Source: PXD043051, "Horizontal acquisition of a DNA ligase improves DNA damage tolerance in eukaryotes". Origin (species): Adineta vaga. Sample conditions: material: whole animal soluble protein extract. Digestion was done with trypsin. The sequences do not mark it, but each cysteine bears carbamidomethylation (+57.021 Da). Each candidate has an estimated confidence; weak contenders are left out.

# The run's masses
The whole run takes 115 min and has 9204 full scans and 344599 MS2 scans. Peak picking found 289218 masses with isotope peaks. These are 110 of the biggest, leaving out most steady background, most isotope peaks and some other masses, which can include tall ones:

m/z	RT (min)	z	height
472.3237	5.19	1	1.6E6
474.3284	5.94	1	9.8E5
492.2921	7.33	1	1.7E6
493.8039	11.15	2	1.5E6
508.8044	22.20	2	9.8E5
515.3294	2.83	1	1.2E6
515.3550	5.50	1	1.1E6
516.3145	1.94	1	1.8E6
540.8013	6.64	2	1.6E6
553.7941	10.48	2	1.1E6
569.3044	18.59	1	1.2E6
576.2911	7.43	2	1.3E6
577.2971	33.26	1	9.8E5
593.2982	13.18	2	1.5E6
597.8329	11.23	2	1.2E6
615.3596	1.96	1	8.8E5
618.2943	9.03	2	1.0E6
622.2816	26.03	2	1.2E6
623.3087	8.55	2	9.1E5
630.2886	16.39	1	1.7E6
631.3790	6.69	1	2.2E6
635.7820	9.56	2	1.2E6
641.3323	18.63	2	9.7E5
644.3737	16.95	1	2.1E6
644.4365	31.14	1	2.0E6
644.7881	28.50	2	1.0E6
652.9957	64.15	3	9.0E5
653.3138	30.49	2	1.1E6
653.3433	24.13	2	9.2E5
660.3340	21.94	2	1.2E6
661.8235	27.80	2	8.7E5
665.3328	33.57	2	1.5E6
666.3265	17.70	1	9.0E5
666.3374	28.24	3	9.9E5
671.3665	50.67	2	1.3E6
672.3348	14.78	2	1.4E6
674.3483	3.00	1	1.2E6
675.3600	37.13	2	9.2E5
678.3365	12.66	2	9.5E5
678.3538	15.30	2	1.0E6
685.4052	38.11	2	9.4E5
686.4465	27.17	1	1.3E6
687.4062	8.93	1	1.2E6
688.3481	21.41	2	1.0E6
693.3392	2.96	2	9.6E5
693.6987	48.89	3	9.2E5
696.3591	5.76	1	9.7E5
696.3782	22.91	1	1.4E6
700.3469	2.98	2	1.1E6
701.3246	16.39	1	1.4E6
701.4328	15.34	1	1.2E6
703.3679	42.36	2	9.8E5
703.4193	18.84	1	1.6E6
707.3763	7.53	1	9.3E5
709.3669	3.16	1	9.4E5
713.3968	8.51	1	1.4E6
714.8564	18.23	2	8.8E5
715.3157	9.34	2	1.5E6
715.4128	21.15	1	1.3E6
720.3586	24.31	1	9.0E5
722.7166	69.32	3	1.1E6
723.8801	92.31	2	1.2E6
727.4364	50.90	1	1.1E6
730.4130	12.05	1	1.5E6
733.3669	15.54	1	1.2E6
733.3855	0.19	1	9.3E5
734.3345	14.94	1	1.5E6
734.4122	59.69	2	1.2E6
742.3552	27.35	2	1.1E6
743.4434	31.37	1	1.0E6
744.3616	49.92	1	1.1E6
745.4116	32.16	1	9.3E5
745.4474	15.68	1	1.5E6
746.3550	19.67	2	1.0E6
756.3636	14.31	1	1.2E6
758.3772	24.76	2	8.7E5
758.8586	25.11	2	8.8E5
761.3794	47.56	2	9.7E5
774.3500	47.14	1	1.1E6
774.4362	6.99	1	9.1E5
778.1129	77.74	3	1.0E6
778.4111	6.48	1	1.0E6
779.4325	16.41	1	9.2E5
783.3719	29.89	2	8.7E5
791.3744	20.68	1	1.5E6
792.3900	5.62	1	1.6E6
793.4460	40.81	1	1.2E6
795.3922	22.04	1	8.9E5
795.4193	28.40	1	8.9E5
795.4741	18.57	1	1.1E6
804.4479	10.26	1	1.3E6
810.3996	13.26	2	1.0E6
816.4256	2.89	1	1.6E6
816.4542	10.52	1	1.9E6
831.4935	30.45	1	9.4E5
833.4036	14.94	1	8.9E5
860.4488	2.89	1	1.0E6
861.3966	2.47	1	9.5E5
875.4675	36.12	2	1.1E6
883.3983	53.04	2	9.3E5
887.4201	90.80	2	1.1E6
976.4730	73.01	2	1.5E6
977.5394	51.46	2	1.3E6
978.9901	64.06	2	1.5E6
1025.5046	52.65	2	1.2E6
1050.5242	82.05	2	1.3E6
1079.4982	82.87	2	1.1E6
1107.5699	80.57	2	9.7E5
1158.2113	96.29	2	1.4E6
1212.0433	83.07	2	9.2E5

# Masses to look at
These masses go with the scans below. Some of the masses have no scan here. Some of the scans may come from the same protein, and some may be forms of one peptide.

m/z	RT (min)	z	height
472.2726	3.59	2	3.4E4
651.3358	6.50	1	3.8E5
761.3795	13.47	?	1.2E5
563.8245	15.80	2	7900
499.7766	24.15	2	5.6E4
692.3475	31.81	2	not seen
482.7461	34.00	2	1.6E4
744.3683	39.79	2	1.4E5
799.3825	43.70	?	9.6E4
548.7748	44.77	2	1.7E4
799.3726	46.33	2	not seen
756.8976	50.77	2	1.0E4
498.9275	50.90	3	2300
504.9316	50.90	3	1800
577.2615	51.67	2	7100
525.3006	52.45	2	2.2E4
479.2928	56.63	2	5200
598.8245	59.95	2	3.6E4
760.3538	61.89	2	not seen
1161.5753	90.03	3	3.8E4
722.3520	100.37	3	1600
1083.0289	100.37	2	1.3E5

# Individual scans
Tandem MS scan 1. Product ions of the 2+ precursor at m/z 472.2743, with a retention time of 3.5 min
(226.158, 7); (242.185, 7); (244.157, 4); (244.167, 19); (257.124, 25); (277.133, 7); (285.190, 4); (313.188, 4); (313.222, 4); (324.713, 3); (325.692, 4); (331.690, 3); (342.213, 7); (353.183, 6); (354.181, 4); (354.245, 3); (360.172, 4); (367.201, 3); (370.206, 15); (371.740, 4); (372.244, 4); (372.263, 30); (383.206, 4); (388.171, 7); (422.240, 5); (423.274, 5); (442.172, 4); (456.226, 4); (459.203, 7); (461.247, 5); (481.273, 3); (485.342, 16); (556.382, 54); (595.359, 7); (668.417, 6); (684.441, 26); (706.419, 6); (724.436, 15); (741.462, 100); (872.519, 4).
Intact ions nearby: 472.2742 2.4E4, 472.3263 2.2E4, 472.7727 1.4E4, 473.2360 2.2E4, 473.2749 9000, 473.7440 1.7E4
Labelled peaks: 244.167 y2 +PK; 372.263 y3 +K; 485.342 y4 +I; 556.382 y5 +A; 684.441 y6 +Q; 741.462 y7 +G; 872.519 y8 +M; 388.171 b4; 459.203 b5 +A; 226.158 y2-H2O; 724.436 y7-NH3; 442.172 b5-NH3; 360.172 a4; 242.185 internal IK; 257.124 internal GQA; 313.188 internal QAI; 313.222 internal AIK
Call: AMGQAIKPK - 99%

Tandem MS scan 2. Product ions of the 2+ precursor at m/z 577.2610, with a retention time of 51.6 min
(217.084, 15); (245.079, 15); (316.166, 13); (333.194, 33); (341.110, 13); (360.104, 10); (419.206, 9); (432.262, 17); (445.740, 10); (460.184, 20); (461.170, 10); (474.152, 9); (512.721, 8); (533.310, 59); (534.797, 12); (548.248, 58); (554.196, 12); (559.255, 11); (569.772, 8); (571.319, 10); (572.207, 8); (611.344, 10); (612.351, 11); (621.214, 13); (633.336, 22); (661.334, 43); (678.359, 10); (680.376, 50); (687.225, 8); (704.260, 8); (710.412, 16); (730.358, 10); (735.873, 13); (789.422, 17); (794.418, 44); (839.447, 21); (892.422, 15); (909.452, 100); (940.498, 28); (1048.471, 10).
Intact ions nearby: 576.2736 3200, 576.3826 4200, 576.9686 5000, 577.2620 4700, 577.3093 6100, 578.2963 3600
Labelled peaks: 333.194 y2 +WK; 432.262 y3 +V; 533.310 y4 +T; 680.376 y5 +F; 794.418 y6 +N; 909.452 y7 +D; 245.079 b2 +DE; 360.104 b3 +D; 474.152 b4 +N; 621.214 b5 +F; 316.166 y2-NH3; 892.422 y7-NH3; 704.260 b6-H2O; 217.084 a2
Call: DEDNFTVWK - 99%

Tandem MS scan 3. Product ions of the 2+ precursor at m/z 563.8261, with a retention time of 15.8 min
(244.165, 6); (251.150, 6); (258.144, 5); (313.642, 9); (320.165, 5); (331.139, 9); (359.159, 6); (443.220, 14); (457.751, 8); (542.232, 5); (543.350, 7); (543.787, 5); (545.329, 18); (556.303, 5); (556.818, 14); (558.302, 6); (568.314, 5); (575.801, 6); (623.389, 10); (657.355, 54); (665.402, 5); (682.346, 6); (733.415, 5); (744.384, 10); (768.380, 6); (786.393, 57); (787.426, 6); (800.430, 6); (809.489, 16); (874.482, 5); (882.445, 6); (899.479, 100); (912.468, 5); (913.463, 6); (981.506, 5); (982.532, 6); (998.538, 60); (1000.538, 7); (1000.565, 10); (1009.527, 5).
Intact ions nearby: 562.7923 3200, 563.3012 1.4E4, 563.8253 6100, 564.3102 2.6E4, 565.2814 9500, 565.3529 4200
Labelled peaks: 443.220 y3 +HMR; 556.303 y4 +I; 657.355 y5 +T; 786.393 y6 +E; 899.479 y7 +L; 998.538 y8 +V; 768.380 y6-H2O; 882.445 y7-NH3; 251.150 internal IH
Call: KVLETIHMR - 99%

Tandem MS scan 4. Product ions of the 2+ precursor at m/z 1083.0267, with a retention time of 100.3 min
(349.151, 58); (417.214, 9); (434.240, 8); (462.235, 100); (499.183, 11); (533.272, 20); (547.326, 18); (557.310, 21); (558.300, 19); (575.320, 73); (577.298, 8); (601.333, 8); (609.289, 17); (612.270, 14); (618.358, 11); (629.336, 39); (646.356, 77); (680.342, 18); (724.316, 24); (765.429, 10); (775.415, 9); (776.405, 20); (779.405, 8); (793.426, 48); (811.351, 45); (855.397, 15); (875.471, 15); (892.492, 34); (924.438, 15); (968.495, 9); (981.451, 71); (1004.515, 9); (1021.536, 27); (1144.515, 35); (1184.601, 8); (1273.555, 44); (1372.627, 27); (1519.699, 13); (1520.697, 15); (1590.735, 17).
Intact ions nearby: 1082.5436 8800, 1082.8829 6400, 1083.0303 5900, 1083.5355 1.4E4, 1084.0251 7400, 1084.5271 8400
Labelled peaks: 609.289 y5; 724.316 y6 +D; 811.351 y7 +S; 924.438 y8 +L; 981.451 y9 +G; 1144.515 y10 +Y; 1273.555 y11 +E; 1372.627 y12 +V; 1519.699 y13 +F; 1590.735 y14 +A; 349.151 b3 +SNF; 462.235 b4 +L; 575.320 b5 +I; 646.356 b6 +A; 793.426 b7 +F; 892.492 b8 +V; 1021.536 b9 +E; 1184.601 b10 +Y; 557.310 b5-H2O; 629.336 b6-NH3; 775.415 b7-H2O; 776.405 b7-NH3; 875.471 b8-NH3; 1004.515 b9-NH3; 434.240 a4; 547.326 a5; 618.358 a6; 765.429 a7; 1520.697 y13 13C
Call: SNFLIAFVEYGLSDFADEK - 99%

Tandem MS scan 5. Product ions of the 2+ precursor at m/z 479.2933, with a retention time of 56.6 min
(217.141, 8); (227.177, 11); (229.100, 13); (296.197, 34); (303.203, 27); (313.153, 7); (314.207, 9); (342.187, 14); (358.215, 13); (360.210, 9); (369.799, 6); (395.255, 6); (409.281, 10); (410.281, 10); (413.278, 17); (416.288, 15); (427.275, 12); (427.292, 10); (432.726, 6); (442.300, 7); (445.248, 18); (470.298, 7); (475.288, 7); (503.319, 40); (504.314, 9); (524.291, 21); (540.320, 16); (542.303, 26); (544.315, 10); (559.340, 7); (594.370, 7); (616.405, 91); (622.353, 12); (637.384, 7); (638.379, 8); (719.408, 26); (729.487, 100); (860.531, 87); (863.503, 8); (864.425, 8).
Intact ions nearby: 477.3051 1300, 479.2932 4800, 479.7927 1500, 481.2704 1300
Labelled peaks: 303.203 y3 +VGK; 416.288 y4 +L; 503.319 y5 +S; 616.405 y6 +L; 729.487 y7 +I; 860.531 y8 +M; 229.100 b2 +PM; 342.187 b3 +I; 542.303 b5 +LS; 524.291 b5-H2O; 227.177 internal IL; 296.197 internal ILS-H2O; 314.207 internal ILS; 358.215 internal MIL; 413.278 internal LSLV; 427.292 internal ILSL; 445.248 internal MILS
Call: PMILSLVGK - 99%

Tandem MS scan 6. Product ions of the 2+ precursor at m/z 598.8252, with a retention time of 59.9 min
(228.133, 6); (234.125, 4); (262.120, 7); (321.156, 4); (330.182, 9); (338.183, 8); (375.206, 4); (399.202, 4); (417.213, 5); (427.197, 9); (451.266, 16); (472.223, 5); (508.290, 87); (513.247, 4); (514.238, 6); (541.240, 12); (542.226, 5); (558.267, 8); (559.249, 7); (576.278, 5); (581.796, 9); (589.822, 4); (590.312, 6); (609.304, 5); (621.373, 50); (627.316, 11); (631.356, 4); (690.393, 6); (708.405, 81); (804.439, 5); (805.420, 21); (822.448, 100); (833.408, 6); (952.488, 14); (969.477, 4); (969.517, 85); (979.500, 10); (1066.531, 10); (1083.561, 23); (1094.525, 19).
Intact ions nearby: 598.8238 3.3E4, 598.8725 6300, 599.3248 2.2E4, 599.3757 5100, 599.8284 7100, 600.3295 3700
Labelled peaks: 338.183 y2 +YR; 451.266 y3 +L; 508.290 y4 +G; 621.373 y5 +I; 708.405 y6 +S; 822.448 y7 +N; 969.517 y8 +F; 1083.561 y9 +N; 228.133 b2 +LN; 375.206 b3 +F; 576.278 b5 +NS; 321.156 y2-NH3; 690.393 y6-H2O; 804.439 y7-H2O; 805.420 y7-NH3; 952.488 y8-NH3; 1066.531 y9-NH3; 472.223 b4-NH3; 558.267 b5-H2O; 559.249 b5-NH3; 589.822 prec-H2O^2; 590.312 prec-NH3^2; 234.125 internal NF-CO; 262.120 internal NF
Call: LNFNSIGLYR - 99%

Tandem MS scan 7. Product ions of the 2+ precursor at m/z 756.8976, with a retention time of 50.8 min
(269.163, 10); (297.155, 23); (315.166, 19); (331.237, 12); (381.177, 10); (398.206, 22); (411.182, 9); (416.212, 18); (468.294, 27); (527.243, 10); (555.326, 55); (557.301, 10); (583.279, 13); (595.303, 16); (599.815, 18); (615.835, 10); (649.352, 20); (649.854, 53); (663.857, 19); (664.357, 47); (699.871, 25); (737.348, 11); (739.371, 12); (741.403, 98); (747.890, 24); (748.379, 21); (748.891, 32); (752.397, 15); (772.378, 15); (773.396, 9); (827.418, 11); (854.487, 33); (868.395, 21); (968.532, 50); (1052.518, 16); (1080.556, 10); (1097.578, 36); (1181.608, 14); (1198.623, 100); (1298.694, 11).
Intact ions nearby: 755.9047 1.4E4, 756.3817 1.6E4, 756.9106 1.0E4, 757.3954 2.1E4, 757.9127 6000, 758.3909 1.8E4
Labelled peaks: 331.237 y3 +LAK; 468.294 y4 +H; 555.326 y5 +S; 741.403 y6 +W; 854.487 y7 +L; 968.532 y8 +N; 1097.578 y9 +E; 1198.623 y10 +T; 599.815 y10^2; 649.352 y11^2 +V; 699.871 y12^2 +T; 315.166 b3 +NTV; 416.212 b4 +T; 772.378 b7 +ENL; 1080.556 y9-NH3; 1181.608 y10-NH3; 297.155 b3-H2O; 398.206 b4-H2O; 527.243 b5-H2O; 747.890 prec-H2O^2; 748.379 prec-NH3^2
Call: NTVTENLWSHLAK - 99%

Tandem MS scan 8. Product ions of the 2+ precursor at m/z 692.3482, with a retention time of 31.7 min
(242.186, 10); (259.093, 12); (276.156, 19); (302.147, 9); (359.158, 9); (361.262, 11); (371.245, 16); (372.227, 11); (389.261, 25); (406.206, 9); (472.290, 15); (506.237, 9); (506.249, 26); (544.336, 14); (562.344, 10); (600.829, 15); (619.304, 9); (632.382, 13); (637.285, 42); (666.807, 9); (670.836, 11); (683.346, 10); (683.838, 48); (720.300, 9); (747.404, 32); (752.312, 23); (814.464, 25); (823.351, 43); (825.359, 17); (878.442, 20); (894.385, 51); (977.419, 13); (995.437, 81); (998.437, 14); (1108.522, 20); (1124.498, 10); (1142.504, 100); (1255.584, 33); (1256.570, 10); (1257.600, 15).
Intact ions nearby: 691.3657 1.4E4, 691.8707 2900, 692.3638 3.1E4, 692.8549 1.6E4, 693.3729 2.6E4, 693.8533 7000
Labelled peaks: no ion series assigned
Call: none found

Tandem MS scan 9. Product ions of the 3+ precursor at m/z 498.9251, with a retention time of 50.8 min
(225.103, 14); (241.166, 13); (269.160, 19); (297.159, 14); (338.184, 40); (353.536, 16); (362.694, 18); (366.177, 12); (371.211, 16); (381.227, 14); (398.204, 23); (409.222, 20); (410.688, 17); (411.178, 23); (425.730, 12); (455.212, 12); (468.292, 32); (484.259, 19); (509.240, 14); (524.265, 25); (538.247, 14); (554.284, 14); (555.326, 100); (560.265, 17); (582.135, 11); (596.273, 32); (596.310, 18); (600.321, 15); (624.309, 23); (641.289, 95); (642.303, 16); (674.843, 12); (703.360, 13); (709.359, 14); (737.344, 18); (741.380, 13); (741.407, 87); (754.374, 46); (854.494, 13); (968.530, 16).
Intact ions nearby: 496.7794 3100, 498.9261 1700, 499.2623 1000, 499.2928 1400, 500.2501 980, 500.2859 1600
Labelled peaks: 468.292 y4; 555.326 y5 +S; 741.407 y6 +W; 371.211 y6^2; 854.494 y7 +L; 968.530 y8 +N; 398.204 b4; 641.289 b6 +EN; 754.374 b7 +L; 674.843 b12^2; 269.160 y5-H2O^2; 362.694 y6-NH3^2; 297.159 b3-H2O; 509.240 b5-H2O; 737.344 b7-NH3; 338.184 internal SHL; 409.222 internal SHLA; 411.178 internal WSH; 524.265 internal LWSH
Call: NTVT(-h2o)ENLWSHLAK - 35%; or NT(-h2o)VTENLWSHLAK - 25%; or NTVTE(-h2o)NLWSHLAK - 25%

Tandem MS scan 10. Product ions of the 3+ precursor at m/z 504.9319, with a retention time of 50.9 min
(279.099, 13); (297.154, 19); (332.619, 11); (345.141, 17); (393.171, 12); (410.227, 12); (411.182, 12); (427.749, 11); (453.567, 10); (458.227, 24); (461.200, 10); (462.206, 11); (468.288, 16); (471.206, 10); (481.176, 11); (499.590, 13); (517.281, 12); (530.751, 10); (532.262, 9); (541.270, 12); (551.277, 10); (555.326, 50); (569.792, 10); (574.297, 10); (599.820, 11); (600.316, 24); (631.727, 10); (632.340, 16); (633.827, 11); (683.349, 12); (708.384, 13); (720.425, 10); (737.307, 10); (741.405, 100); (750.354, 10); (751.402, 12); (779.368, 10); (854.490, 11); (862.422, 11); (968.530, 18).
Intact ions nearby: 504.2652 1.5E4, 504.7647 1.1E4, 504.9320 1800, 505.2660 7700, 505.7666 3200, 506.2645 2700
Same neutral mass as scan 7, at another charge and at about the same time. Shared peaks include that scan's y5, y6, y7, y8 and y10^2.
Labelled peaks: 555.326 y5; 741.405 y6 +W; 854.490 y7 +L; 427.749 y7^2; 968.530 y8 +N; 599.820 y10^2 +TE; 297.154 b3-H2O; 345.141 internal TEN; 458.227 internal TENL
Call: NTVTENLWSHLAK - 99%

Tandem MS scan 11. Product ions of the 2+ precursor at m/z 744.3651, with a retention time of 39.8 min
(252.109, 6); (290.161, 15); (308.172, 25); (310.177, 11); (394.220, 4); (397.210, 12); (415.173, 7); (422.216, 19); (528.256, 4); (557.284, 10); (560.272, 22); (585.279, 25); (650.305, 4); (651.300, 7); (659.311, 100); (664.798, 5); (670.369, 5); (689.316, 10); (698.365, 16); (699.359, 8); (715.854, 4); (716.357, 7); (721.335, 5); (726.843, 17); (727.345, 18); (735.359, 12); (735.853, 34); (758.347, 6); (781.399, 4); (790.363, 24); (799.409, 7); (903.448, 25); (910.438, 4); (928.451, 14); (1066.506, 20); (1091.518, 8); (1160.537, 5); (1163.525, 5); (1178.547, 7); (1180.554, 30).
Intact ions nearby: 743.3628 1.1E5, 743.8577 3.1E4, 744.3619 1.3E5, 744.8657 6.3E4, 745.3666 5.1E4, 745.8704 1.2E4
Labelled peaks: 310.177 y2 +YK; 397.210 y3 +S; 560.272 y4 +Y; 689.316 y5 +E; 790.363 y6 +T; 903.448 y7 +L; 1066.506 y8 +Y; 1180.554 y9 +N; 659.311 y10^2 +H; 715.854 y11^2 +L; 308.172 b3 +GLH; 422.216 b4 +N; 585.279 b5 +Y; 698.365 b6 +L; 799.409 b7 +T; 928.451 b8 +E; 1091.518 b9 +Y; 1178.547 b10 +S; 1163.525 y9-NH3; 650.305 y10-H2O^2; 290.161 b3-H2O; 781.399 b7-H2O; 910.438 b8-H2O; 1160.537 b10-H2O; 394.220 a4; 557.284 a5; 670.369 a6; 735.359 prec-H2O^2; 735.853 prec-NH3^2; 252.109 internal HN; 415.173 internal HNY; 528.256 internal LHNY
Call: GLHNYLTEYSYK - 99%

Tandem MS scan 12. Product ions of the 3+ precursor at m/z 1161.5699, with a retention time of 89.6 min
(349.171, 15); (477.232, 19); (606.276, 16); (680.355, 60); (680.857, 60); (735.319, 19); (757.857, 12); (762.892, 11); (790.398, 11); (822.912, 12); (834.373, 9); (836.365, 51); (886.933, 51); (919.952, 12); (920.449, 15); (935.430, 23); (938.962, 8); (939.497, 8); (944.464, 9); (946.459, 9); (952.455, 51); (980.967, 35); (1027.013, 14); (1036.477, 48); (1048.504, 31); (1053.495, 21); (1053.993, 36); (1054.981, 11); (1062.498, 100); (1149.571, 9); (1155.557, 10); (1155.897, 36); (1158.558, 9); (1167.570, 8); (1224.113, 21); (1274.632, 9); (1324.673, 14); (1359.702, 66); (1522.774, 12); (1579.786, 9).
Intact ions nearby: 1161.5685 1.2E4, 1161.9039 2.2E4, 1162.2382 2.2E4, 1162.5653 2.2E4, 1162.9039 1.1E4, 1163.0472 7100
Labelled peaks: 349.171 y3 +SDK; 477.232 y4 +Q; 606.276 y5 +E; 735.319 y6 +E; 836.365 y7 +T; 935.430 y8 +V; 1036.477 y9 +T; 1149.571 y10 +L; 1359.702 y12 +PL; 680.355 y12^2; 1522.774 y13 +Y; 1579.786 y14 +G; 790.398 y14^2; 919.952 y16^2 +QM; 1027.013 y18^2 +TL; 939.497 b9; 822.912 b15^2; 886.933 b16^2 +Q; 952.455 b17^2 +M; 980.967 b18^2 +G; 1062.498 b19^2 +Y; 1167.570 b21^2 +PL; 1224.113 b22^2 +L; 1274.632 b23^2 +T; 1053.495 b10-NH3; 757.857 b14-NH3^2; 1053.993 b19-NH3^2; 1158.558 b21-H2O^2; 1155.557 prec-H2O^3; 1155.897 prec-NH3^3; 680.857 y12^2 13C; 920.449 y16^2 13C
Call: ASNKPVNEVMSSWTLQMGYPLLTVTEEQSDK - 99%

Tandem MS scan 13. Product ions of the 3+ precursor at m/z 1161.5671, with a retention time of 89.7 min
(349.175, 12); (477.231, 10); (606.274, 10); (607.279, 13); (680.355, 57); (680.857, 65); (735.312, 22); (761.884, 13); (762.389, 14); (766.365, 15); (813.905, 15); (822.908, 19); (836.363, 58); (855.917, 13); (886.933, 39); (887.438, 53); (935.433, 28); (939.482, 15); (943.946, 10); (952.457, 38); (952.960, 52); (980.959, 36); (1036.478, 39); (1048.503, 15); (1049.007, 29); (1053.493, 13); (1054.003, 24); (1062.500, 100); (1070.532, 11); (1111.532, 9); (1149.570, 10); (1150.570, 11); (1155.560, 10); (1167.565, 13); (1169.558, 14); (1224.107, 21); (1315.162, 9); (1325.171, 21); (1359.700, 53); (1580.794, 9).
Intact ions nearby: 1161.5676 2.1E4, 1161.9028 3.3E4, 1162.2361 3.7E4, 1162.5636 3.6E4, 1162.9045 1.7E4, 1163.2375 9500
Same precursor as scan 12 and at about the same time. Recurring here: scan 12's y5, y6, y7, y8, y9, y10, y12 and y12^2.
Labelled peaks: 349.175 y3 +SDK; 477.231 y4 +Q; 606.274 y5 +E; 735.312 y6 +E; 836.363 y7 +T; 935.433 y8 +V; 1036.478 y9 +T; 1149.570 y10 +L; 1359.700 y12 +PL; 680.355 y12^2; 761.884 y13^2 +Y; 855.917 y15^2 +MG; 939.482 b9; 1070.532 b10 +M; 766.365 b14^2; 822.908 b15^2 +L; 886.933 b16^2 +Q; 952.457 b17^2 +M; 980.959 b18^2 +G; 1062.500 b19^2 +Y; 1167.565 b21^2 +PL; 1224.107 b22^2 +L; 1111.532 y19-NH3^2; 1053.493 b10-NH3; 813.905 b15-H2O^2; 943.946 b17-NH3^2; 1315.162 b24-H2O^2; 1155.560 prec-H2O^3; 680.857 y12^2 13C; 762.389 y13^2 13C; 887.438 b16^2 13C; 952.960 b17^2 13C; 1150.570 y10 13C
Call: ASNKPVNEVMSSWTLQMGYPLLTVTEEQSDK - 99%

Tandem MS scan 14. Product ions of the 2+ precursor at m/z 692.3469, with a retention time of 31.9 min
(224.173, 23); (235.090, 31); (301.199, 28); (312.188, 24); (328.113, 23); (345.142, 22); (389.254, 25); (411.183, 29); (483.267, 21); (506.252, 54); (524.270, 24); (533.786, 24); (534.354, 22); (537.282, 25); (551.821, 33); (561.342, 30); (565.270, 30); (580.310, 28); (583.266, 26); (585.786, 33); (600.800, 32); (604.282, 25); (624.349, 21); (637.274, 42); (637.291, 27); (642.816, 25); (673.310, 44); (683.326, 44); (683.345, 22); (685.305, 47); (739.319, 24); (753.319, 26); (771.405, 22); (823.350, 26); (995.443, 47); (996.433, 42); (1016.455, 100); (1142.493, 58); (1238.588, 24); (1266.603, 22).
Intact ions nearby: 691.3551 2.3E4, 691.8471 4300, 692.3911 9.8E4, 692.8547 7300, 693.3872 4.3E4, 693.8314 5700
Labelled peaks: no ion series assigned
Call: unidentified

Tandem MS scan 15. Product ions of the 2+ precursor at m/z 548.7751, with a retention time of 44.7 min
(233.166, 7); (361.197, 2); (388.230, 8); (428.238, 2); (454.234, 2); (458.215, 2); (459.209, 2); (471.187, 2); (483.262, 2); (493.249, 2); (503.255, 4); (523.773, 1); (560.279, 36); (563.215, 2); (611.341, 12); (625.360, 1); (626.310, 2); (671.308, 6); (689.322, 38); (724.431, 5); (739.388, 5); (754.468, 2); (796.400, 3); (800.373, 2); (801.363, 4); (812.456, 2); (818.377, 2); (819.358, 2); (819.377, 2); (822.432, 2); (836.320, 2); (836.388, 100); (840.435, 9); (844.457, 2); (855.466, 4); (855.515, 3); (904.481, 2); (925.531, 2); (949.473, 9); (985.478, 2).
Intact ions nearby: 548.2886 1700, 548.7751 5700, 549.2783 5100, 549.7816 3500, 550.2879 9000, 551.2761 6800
Labelled peaks: 388.230 y3 +NVR; 503.255 y4 +D; 560.279 y5 +G; 689.322 y6 +E; 836.388 y7 +F; 949.473 y8 +I; 671.308 y6-H2O; 818.377 y7-H2O; 819.358 y7-NH3; 233.166 a2
Call: FIFEGDNVR - 99%

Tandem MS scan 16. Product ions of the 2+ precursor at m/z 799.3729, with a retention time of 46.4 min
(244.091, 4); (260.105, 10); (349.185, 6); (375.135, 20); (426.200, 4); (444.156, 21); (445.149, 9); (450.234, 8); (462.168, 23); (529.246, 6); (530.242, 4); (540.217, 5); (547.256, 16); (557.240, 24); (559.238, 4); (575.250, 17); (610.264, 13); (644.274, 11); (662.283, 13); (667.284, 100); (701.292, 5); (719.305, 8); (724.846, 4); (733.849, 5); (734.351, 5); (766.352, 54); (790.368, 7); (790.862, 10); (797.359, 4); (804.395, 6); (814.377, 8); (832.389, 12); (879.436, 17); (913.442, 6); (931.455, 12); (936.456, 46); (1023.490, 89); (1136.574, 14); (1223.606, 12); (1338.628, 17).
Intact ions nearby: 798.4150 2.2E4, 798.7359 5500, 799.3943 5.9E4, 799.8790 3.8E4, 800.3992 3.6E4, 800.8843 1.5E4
Labelled peaks: 349.185 y3 +SSR; 450.234 y4 +T; 610.264 y5 +C; 667.284 y6 +G; 766.352 y7 +V; 879.436 y8 +L; 936.456 y9 +G; 1023.490 y10 +S; 1136.574 y11 +I; 1223.606 y12 +S; 1338.628 y13 +D; 733.849 y14^2 +Q; 260.105 b2 +MQ; 375.135 b3 +D; 462.168 b4 +S; 575.250 b5 +I; 662.283 b6 +S; 719.305 b7 +G; 832.389 b8 +L; 931.455 b9 +V; 724.846 y14-H2O^2; 444.156 b4-H2O; 557.240 b5-H2O; 644.274 b6-H2O; 701.292 b7-H2O; 814.377 b8-H2O; 913.442 b9-H2O; 547.256 a5; 804.395 a8; 790.368 prec-H2O^2; 790.862 prec-NH3^2; 244.091 internal QD; 734.351 y14^2 13C
Call: MQDSISGLVGCTSSR - 99%

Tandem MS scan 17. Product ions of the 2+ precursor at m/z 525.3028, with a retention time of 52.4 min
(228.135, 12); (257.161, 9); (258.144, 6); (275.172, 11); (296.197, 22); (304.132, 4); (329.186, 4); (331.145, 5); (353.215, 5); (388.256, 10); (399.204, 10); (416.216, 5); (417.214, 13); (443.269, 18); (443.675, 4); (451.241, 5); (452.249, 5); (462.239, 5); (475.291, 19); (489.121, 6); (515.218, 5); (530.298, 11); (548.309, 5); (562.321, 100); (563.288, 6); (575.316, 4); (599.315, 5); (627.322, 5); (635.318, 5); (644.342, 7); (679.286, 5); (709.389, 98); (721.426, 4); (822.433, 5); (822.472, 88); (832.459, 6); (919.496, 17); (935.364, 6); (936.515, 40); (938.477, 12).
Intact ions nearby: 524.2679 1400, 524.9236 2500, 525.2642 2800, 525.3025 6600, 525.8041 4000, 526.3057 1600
Labelled peaks: 275.172 y2 +QK; 388.256 y3 +I; 475.291 y4 +S; 562.321 y5 +S; 709.389 y6 +F; 822.472 y7 +L; 936.515 y8 +N; 228.135 b2 +LN; 575.316 b5 +LFS; 257.161 y2-H2O; 258.144 y2-NH3; 919.496 y8-NH3; 644.342 b6-H2O; 416.216 internal SSIQ; 462.239 internal NLFS
Call: LNLFSSIQK - 50%; or LNIFSSIQK - 50%

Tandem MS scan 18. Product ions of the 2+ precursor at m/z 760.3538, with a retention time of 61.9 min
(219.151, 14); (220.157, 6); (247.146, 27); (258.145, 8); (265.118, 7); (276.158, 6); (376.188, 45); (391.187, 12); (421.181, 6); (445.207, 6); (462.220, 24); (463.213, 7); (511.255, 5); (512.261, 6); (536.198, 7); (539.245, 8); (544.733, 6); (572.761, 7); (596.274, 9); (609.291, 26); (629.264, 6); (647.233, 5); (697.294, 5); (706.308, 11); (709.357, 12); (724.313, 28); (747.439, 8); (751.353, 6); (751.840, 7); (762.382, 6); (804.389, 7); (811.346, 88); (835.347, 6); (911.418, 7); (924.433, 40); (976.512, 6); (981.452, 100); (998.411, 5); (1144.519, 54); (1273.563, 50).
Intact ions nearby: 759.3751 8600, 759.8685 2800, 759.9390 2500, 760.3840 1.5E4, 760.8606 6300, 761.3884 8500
Relative to scan 4, the neutral mass is about 645.35 Da lighter. Shared peaks include that scan's y5, y6, y7, y8, y9, y10 and y11. Shifted by that mass: scan 4's b8 to 247.146 (b2 here), b9 to 376.188 (b3 here), b10 to 539.245 (b4 here).
Labelled peaks: 276.158 y2 +EK; 391.187 y3 +D; 462.220 y4 +A; 609.291 y5 +F; 724.313 y6 +D; 811.346 y7 +S; 924.433 y8 +L; 981.452 y9 +G; 1144.519 y10 +Y; 572.761 y10^2; 1273.563 y11 +E; 247.146 b2 +FV; 376.188 b3 +E; 539.245 b4 +Y; 596.274 b5 +G; 709.357 b6 +L; 911.418 b8 +SD; 258.145 y2-H2O; 706.308 y6-H2O; 219.151 a2; 511.255 a4; 751.353 prec-H2O^2; 751.840 prec-NH3^2
Call: FVEYGLSDFADEK - 99%

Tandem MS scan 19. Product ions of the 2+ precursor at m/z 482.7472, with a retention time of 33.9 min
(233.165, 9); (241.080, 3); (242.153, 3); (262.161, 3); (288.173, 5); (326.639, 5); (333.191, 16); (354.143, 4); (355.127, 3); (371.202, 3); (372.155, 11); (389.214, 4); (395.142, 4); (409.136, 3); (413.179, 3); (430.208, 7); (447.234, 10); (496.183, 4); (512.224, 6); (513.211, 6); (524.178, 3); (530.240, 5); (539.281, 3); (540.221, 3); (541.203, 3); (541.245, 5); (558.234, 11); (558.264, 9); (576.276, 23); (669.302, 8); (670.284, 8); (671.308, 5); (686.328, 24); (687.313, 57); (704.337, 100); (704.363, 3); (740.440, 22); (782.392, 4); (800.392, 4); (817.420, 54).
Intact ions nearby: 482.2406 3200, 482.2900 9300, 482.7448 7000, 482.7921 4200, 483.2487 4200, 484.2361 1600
Labelled peaks: 333.191 y2 +WK; 447.234 y3 +N; 576.276 y4 +E; 704.337 y5 +Q; 817.420 y6 +L; 389.214 b3 +FLQ; 430.208 y3-NH3; 558.264 y4-H2O; 686.328 y5-H2O; 687.313 y5-NH3; 800.392 y6-NH3; 371.202 b3-H2O; 233.165 a2
Call: FLQENWK - 95%

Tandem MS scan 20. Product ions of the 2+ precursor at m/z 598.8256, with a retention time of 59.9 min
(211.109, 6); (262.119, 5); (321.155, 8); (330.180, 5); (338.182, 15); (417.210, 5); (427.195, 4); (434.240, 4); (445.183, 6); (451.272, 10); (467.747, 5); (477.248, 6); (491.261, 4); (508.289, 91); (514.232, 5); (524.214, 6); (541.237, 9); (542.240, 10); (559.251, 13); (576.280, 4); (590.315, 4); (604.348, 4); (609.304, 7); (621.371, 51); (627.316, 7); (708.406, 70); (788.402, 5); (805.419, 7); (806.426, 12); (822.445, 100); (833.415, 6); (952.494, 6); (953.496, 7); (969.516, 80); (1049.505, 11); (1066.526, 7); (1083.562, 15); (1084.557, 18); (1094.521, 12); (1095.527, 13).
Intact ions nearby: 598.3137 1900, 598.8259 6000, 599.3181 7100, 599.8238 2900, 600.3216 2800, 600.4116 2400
The same precursor as scan 6 and at about the same time. The peaks in common include scan 6's y2, y3, y4, y5, y6, y7, y8 and y9.
Labelled peaks: 338.182 y2 +YR; 451.272 y3 +L; 508.289 y4 +G; 621.371 y5 +I; 708.406 y6 +S; 822.445 y7 +N; 969.516 y8 +F; 1083.562 y9 +N; 576.280 b5; 321.155 y2-NH3; 434.240 y3-NH3; 491.261 y4-NH3; 604.348 y5-NH3; 805.419 y7-NH3; 952.494 y8-NH3; 1066.526 y9-NH3; 211.109 b2-NH3; 559.251 b5-NH3; 590.315 prec-NH3^2; 262.119 internal NF; 953.496 y8-NH3 13C; 1084.557 y9 13C
Call: LNFNSIGLYR - 99%

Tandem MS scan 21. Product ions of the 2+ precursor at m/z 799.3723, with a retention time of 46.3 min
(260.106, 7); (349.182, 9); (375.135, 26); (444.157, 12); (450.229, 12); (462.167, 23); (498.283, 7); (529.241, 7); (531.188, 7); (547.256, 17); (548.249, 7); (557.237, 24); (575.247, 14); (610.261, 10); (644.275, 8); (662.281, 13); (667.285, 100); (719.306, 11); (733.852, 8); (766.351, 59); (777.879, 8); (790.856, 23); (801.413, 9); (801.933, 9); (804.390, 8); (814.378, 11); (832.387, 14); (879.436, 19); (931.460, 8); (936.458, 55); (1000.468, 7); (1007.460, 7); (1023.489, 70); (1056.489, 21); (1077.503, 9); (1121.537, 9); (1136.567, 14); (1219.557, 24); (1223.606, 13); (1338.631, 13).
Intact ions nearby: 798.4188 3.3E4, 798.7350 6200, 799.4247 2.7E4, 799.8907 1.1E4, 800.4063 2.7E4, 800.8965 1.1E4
The same precursor as scan 16 and at about the same time. The peaks in common include that scan's y7, y8, y9, y10, y11, y12, y13 and y14^2.
Labelled peaks: 349.182 y3 +SSR; 450.229 y4 +T; 610.261 y5 +C; 667.285 y6 +G; 766.351 y7 +V; 879.436 y8 +L; 936.458 y9 +G; 1023.489 y10 +S; 1136.567 y11 +I; 1223.606 y12 +S; 1338.631 y13 +D; 733.852 y14^2 +Q; 260.106 b2 +MQ; 375.135 b3 +D; 462.167 b4 +S; 575.247 b5 +I; 662.281 b6 +S; 719.306 b7 +G; 832.387 b8 +L; 931.460 b9 +V; 444.157 b4-H2O; 557.237 b5-H2O; 644.275 b6-H2O; 814.378 b8-H2O; 547.256 a5; 804.390 a8; 790.856 prec-NH3^2
Call: MQDSISGLVGCTSSR - 99%

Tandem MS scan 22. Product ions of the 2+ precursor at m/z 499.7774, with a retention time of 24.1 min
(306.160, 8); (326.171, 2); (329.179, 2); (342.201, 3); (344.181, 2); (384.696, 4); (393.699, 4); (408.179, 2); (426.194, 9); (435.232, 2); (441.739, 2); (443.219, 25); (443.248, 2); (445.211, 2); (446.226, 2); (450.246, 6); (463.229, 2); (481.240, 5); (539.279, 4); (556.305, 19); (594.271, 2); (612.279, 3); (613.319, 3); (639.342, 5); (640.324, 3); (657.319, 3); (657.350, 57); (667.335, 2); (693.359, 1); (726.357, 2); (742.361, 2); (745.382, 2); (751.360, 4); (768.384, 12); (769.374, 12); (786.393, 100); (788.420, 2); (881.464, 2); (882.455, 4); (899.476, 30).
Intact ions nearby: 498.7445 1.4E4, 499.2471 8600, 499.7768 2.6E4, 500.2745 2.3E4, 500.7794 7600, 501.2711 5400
Against scan 3, the neutral mass is about 128.10 Da lighter. Recurring here: that scan's y3, y4, y5, y6 and y7.
Labelled peaks: 306.160 y2 +MR; 443.219 y3 +H; 556.305 y4 +I; 657.350 y5 +T; 329.179 y5^2; 786.393 y6 +E; 393.699 y6^2; 899.476 y7 +L; 450.246 y7^2; 342.201 b3 +VLE; 443.248 b4 +T; 426.194 y3-NH3; 539.279 y4-NH3; 639.342 y5-H2O; 640.324 y5-NH3; 768.384 y6-H2O; 769.374 y6-NH3; 384.696 y6-H2O^2; 881.464 y7-H2O; 882.455 y7-NH3; 326.171 internal LET-H2O; 344.181 internal LET; 481.240 internal ETIH
Call: VLETIHMR - 99%

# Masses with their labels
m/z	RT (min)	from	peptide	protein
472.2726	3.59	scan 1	AMGQAIKPK	Aminopeptidase (A0A815PX16)
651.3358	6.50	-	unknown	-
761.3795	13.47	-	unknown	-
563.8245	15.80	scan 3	KVLETIHMR	Aminopeptidase (A0A815PX16)
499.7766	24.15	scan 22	VLETIHMR	Aminopeptidase (A0A815PX16)
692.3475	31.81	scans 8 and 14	unknown	-
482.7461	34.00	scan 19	FLQENWK	Aminopeptidase (A0A815PX16)
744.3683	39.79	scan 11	GLHNYLTEYSYK	Aminopeptidase (A0A815PX16)
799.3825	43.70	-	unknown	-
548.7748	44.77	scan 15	FIFEGDNVR	Aminopeptidase (A0A815PX16)
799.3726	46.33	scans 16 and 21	MQDSISGLVGCTSSR	Aminopeptidase (A0A815PX16)
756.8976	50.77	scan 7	NTVTENLWSHLAK	Aminopeptidase (A0A815PX16)
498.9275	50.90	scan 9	NTVT(-h2o)ENLWSHLAK (site uncertain)	Aminopeptidase (A0A815PX16)
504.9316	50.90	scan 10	NTVTENLWSHLAK	Aminopeptidase (A0A815PX16)
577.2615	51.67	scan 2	DEDNFTVWK	Aminopeptidase (A0A815PX16)
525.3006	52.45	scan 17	LNLFSSIQK (I or L uncertain)	Aminopeptidase (A0A815PX16)
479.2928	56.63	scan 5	PMILSLVGK	Aminopeptidase (A0A815PX16)
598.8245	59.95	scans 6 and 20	LNFNSIGLYR	Aminopeptidase (A0A815PX16)
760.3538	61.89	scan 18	FVEYGLSDFADEK	Aminopeptidase (A0A815PX16)
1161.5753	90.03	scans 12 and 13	ASNKPVNEVMSSWTLQMGYPLLTVTEEQSDK	Aminopeptidase (A0A815PX16)
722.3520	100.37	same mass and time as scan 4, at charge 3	SNFLIAFVEYGLSDFADEK	Aminopeptidase (A0A815PX16)
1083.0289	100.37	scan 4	SNFLIAFVEYGLSDFADEK	Aminopeptidase (A0A815PX16)

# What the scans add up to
- Scans 1, 2, 3, 4, 5, 6, 7, 9, 10, 11, 12, 13, 15, 16, 17, 18, 19, 20, 21 and 22: 15 peptides of Aminopeptidase (XAT740_LOCUS37109, A0A815PX16, Adineta ricciae). These scans cover residues 422-477, 542-551, 606-614, 641-649, 668-676, 742-750, 758-781, 790-796, 806-824 and 847-855 of its 874 residues.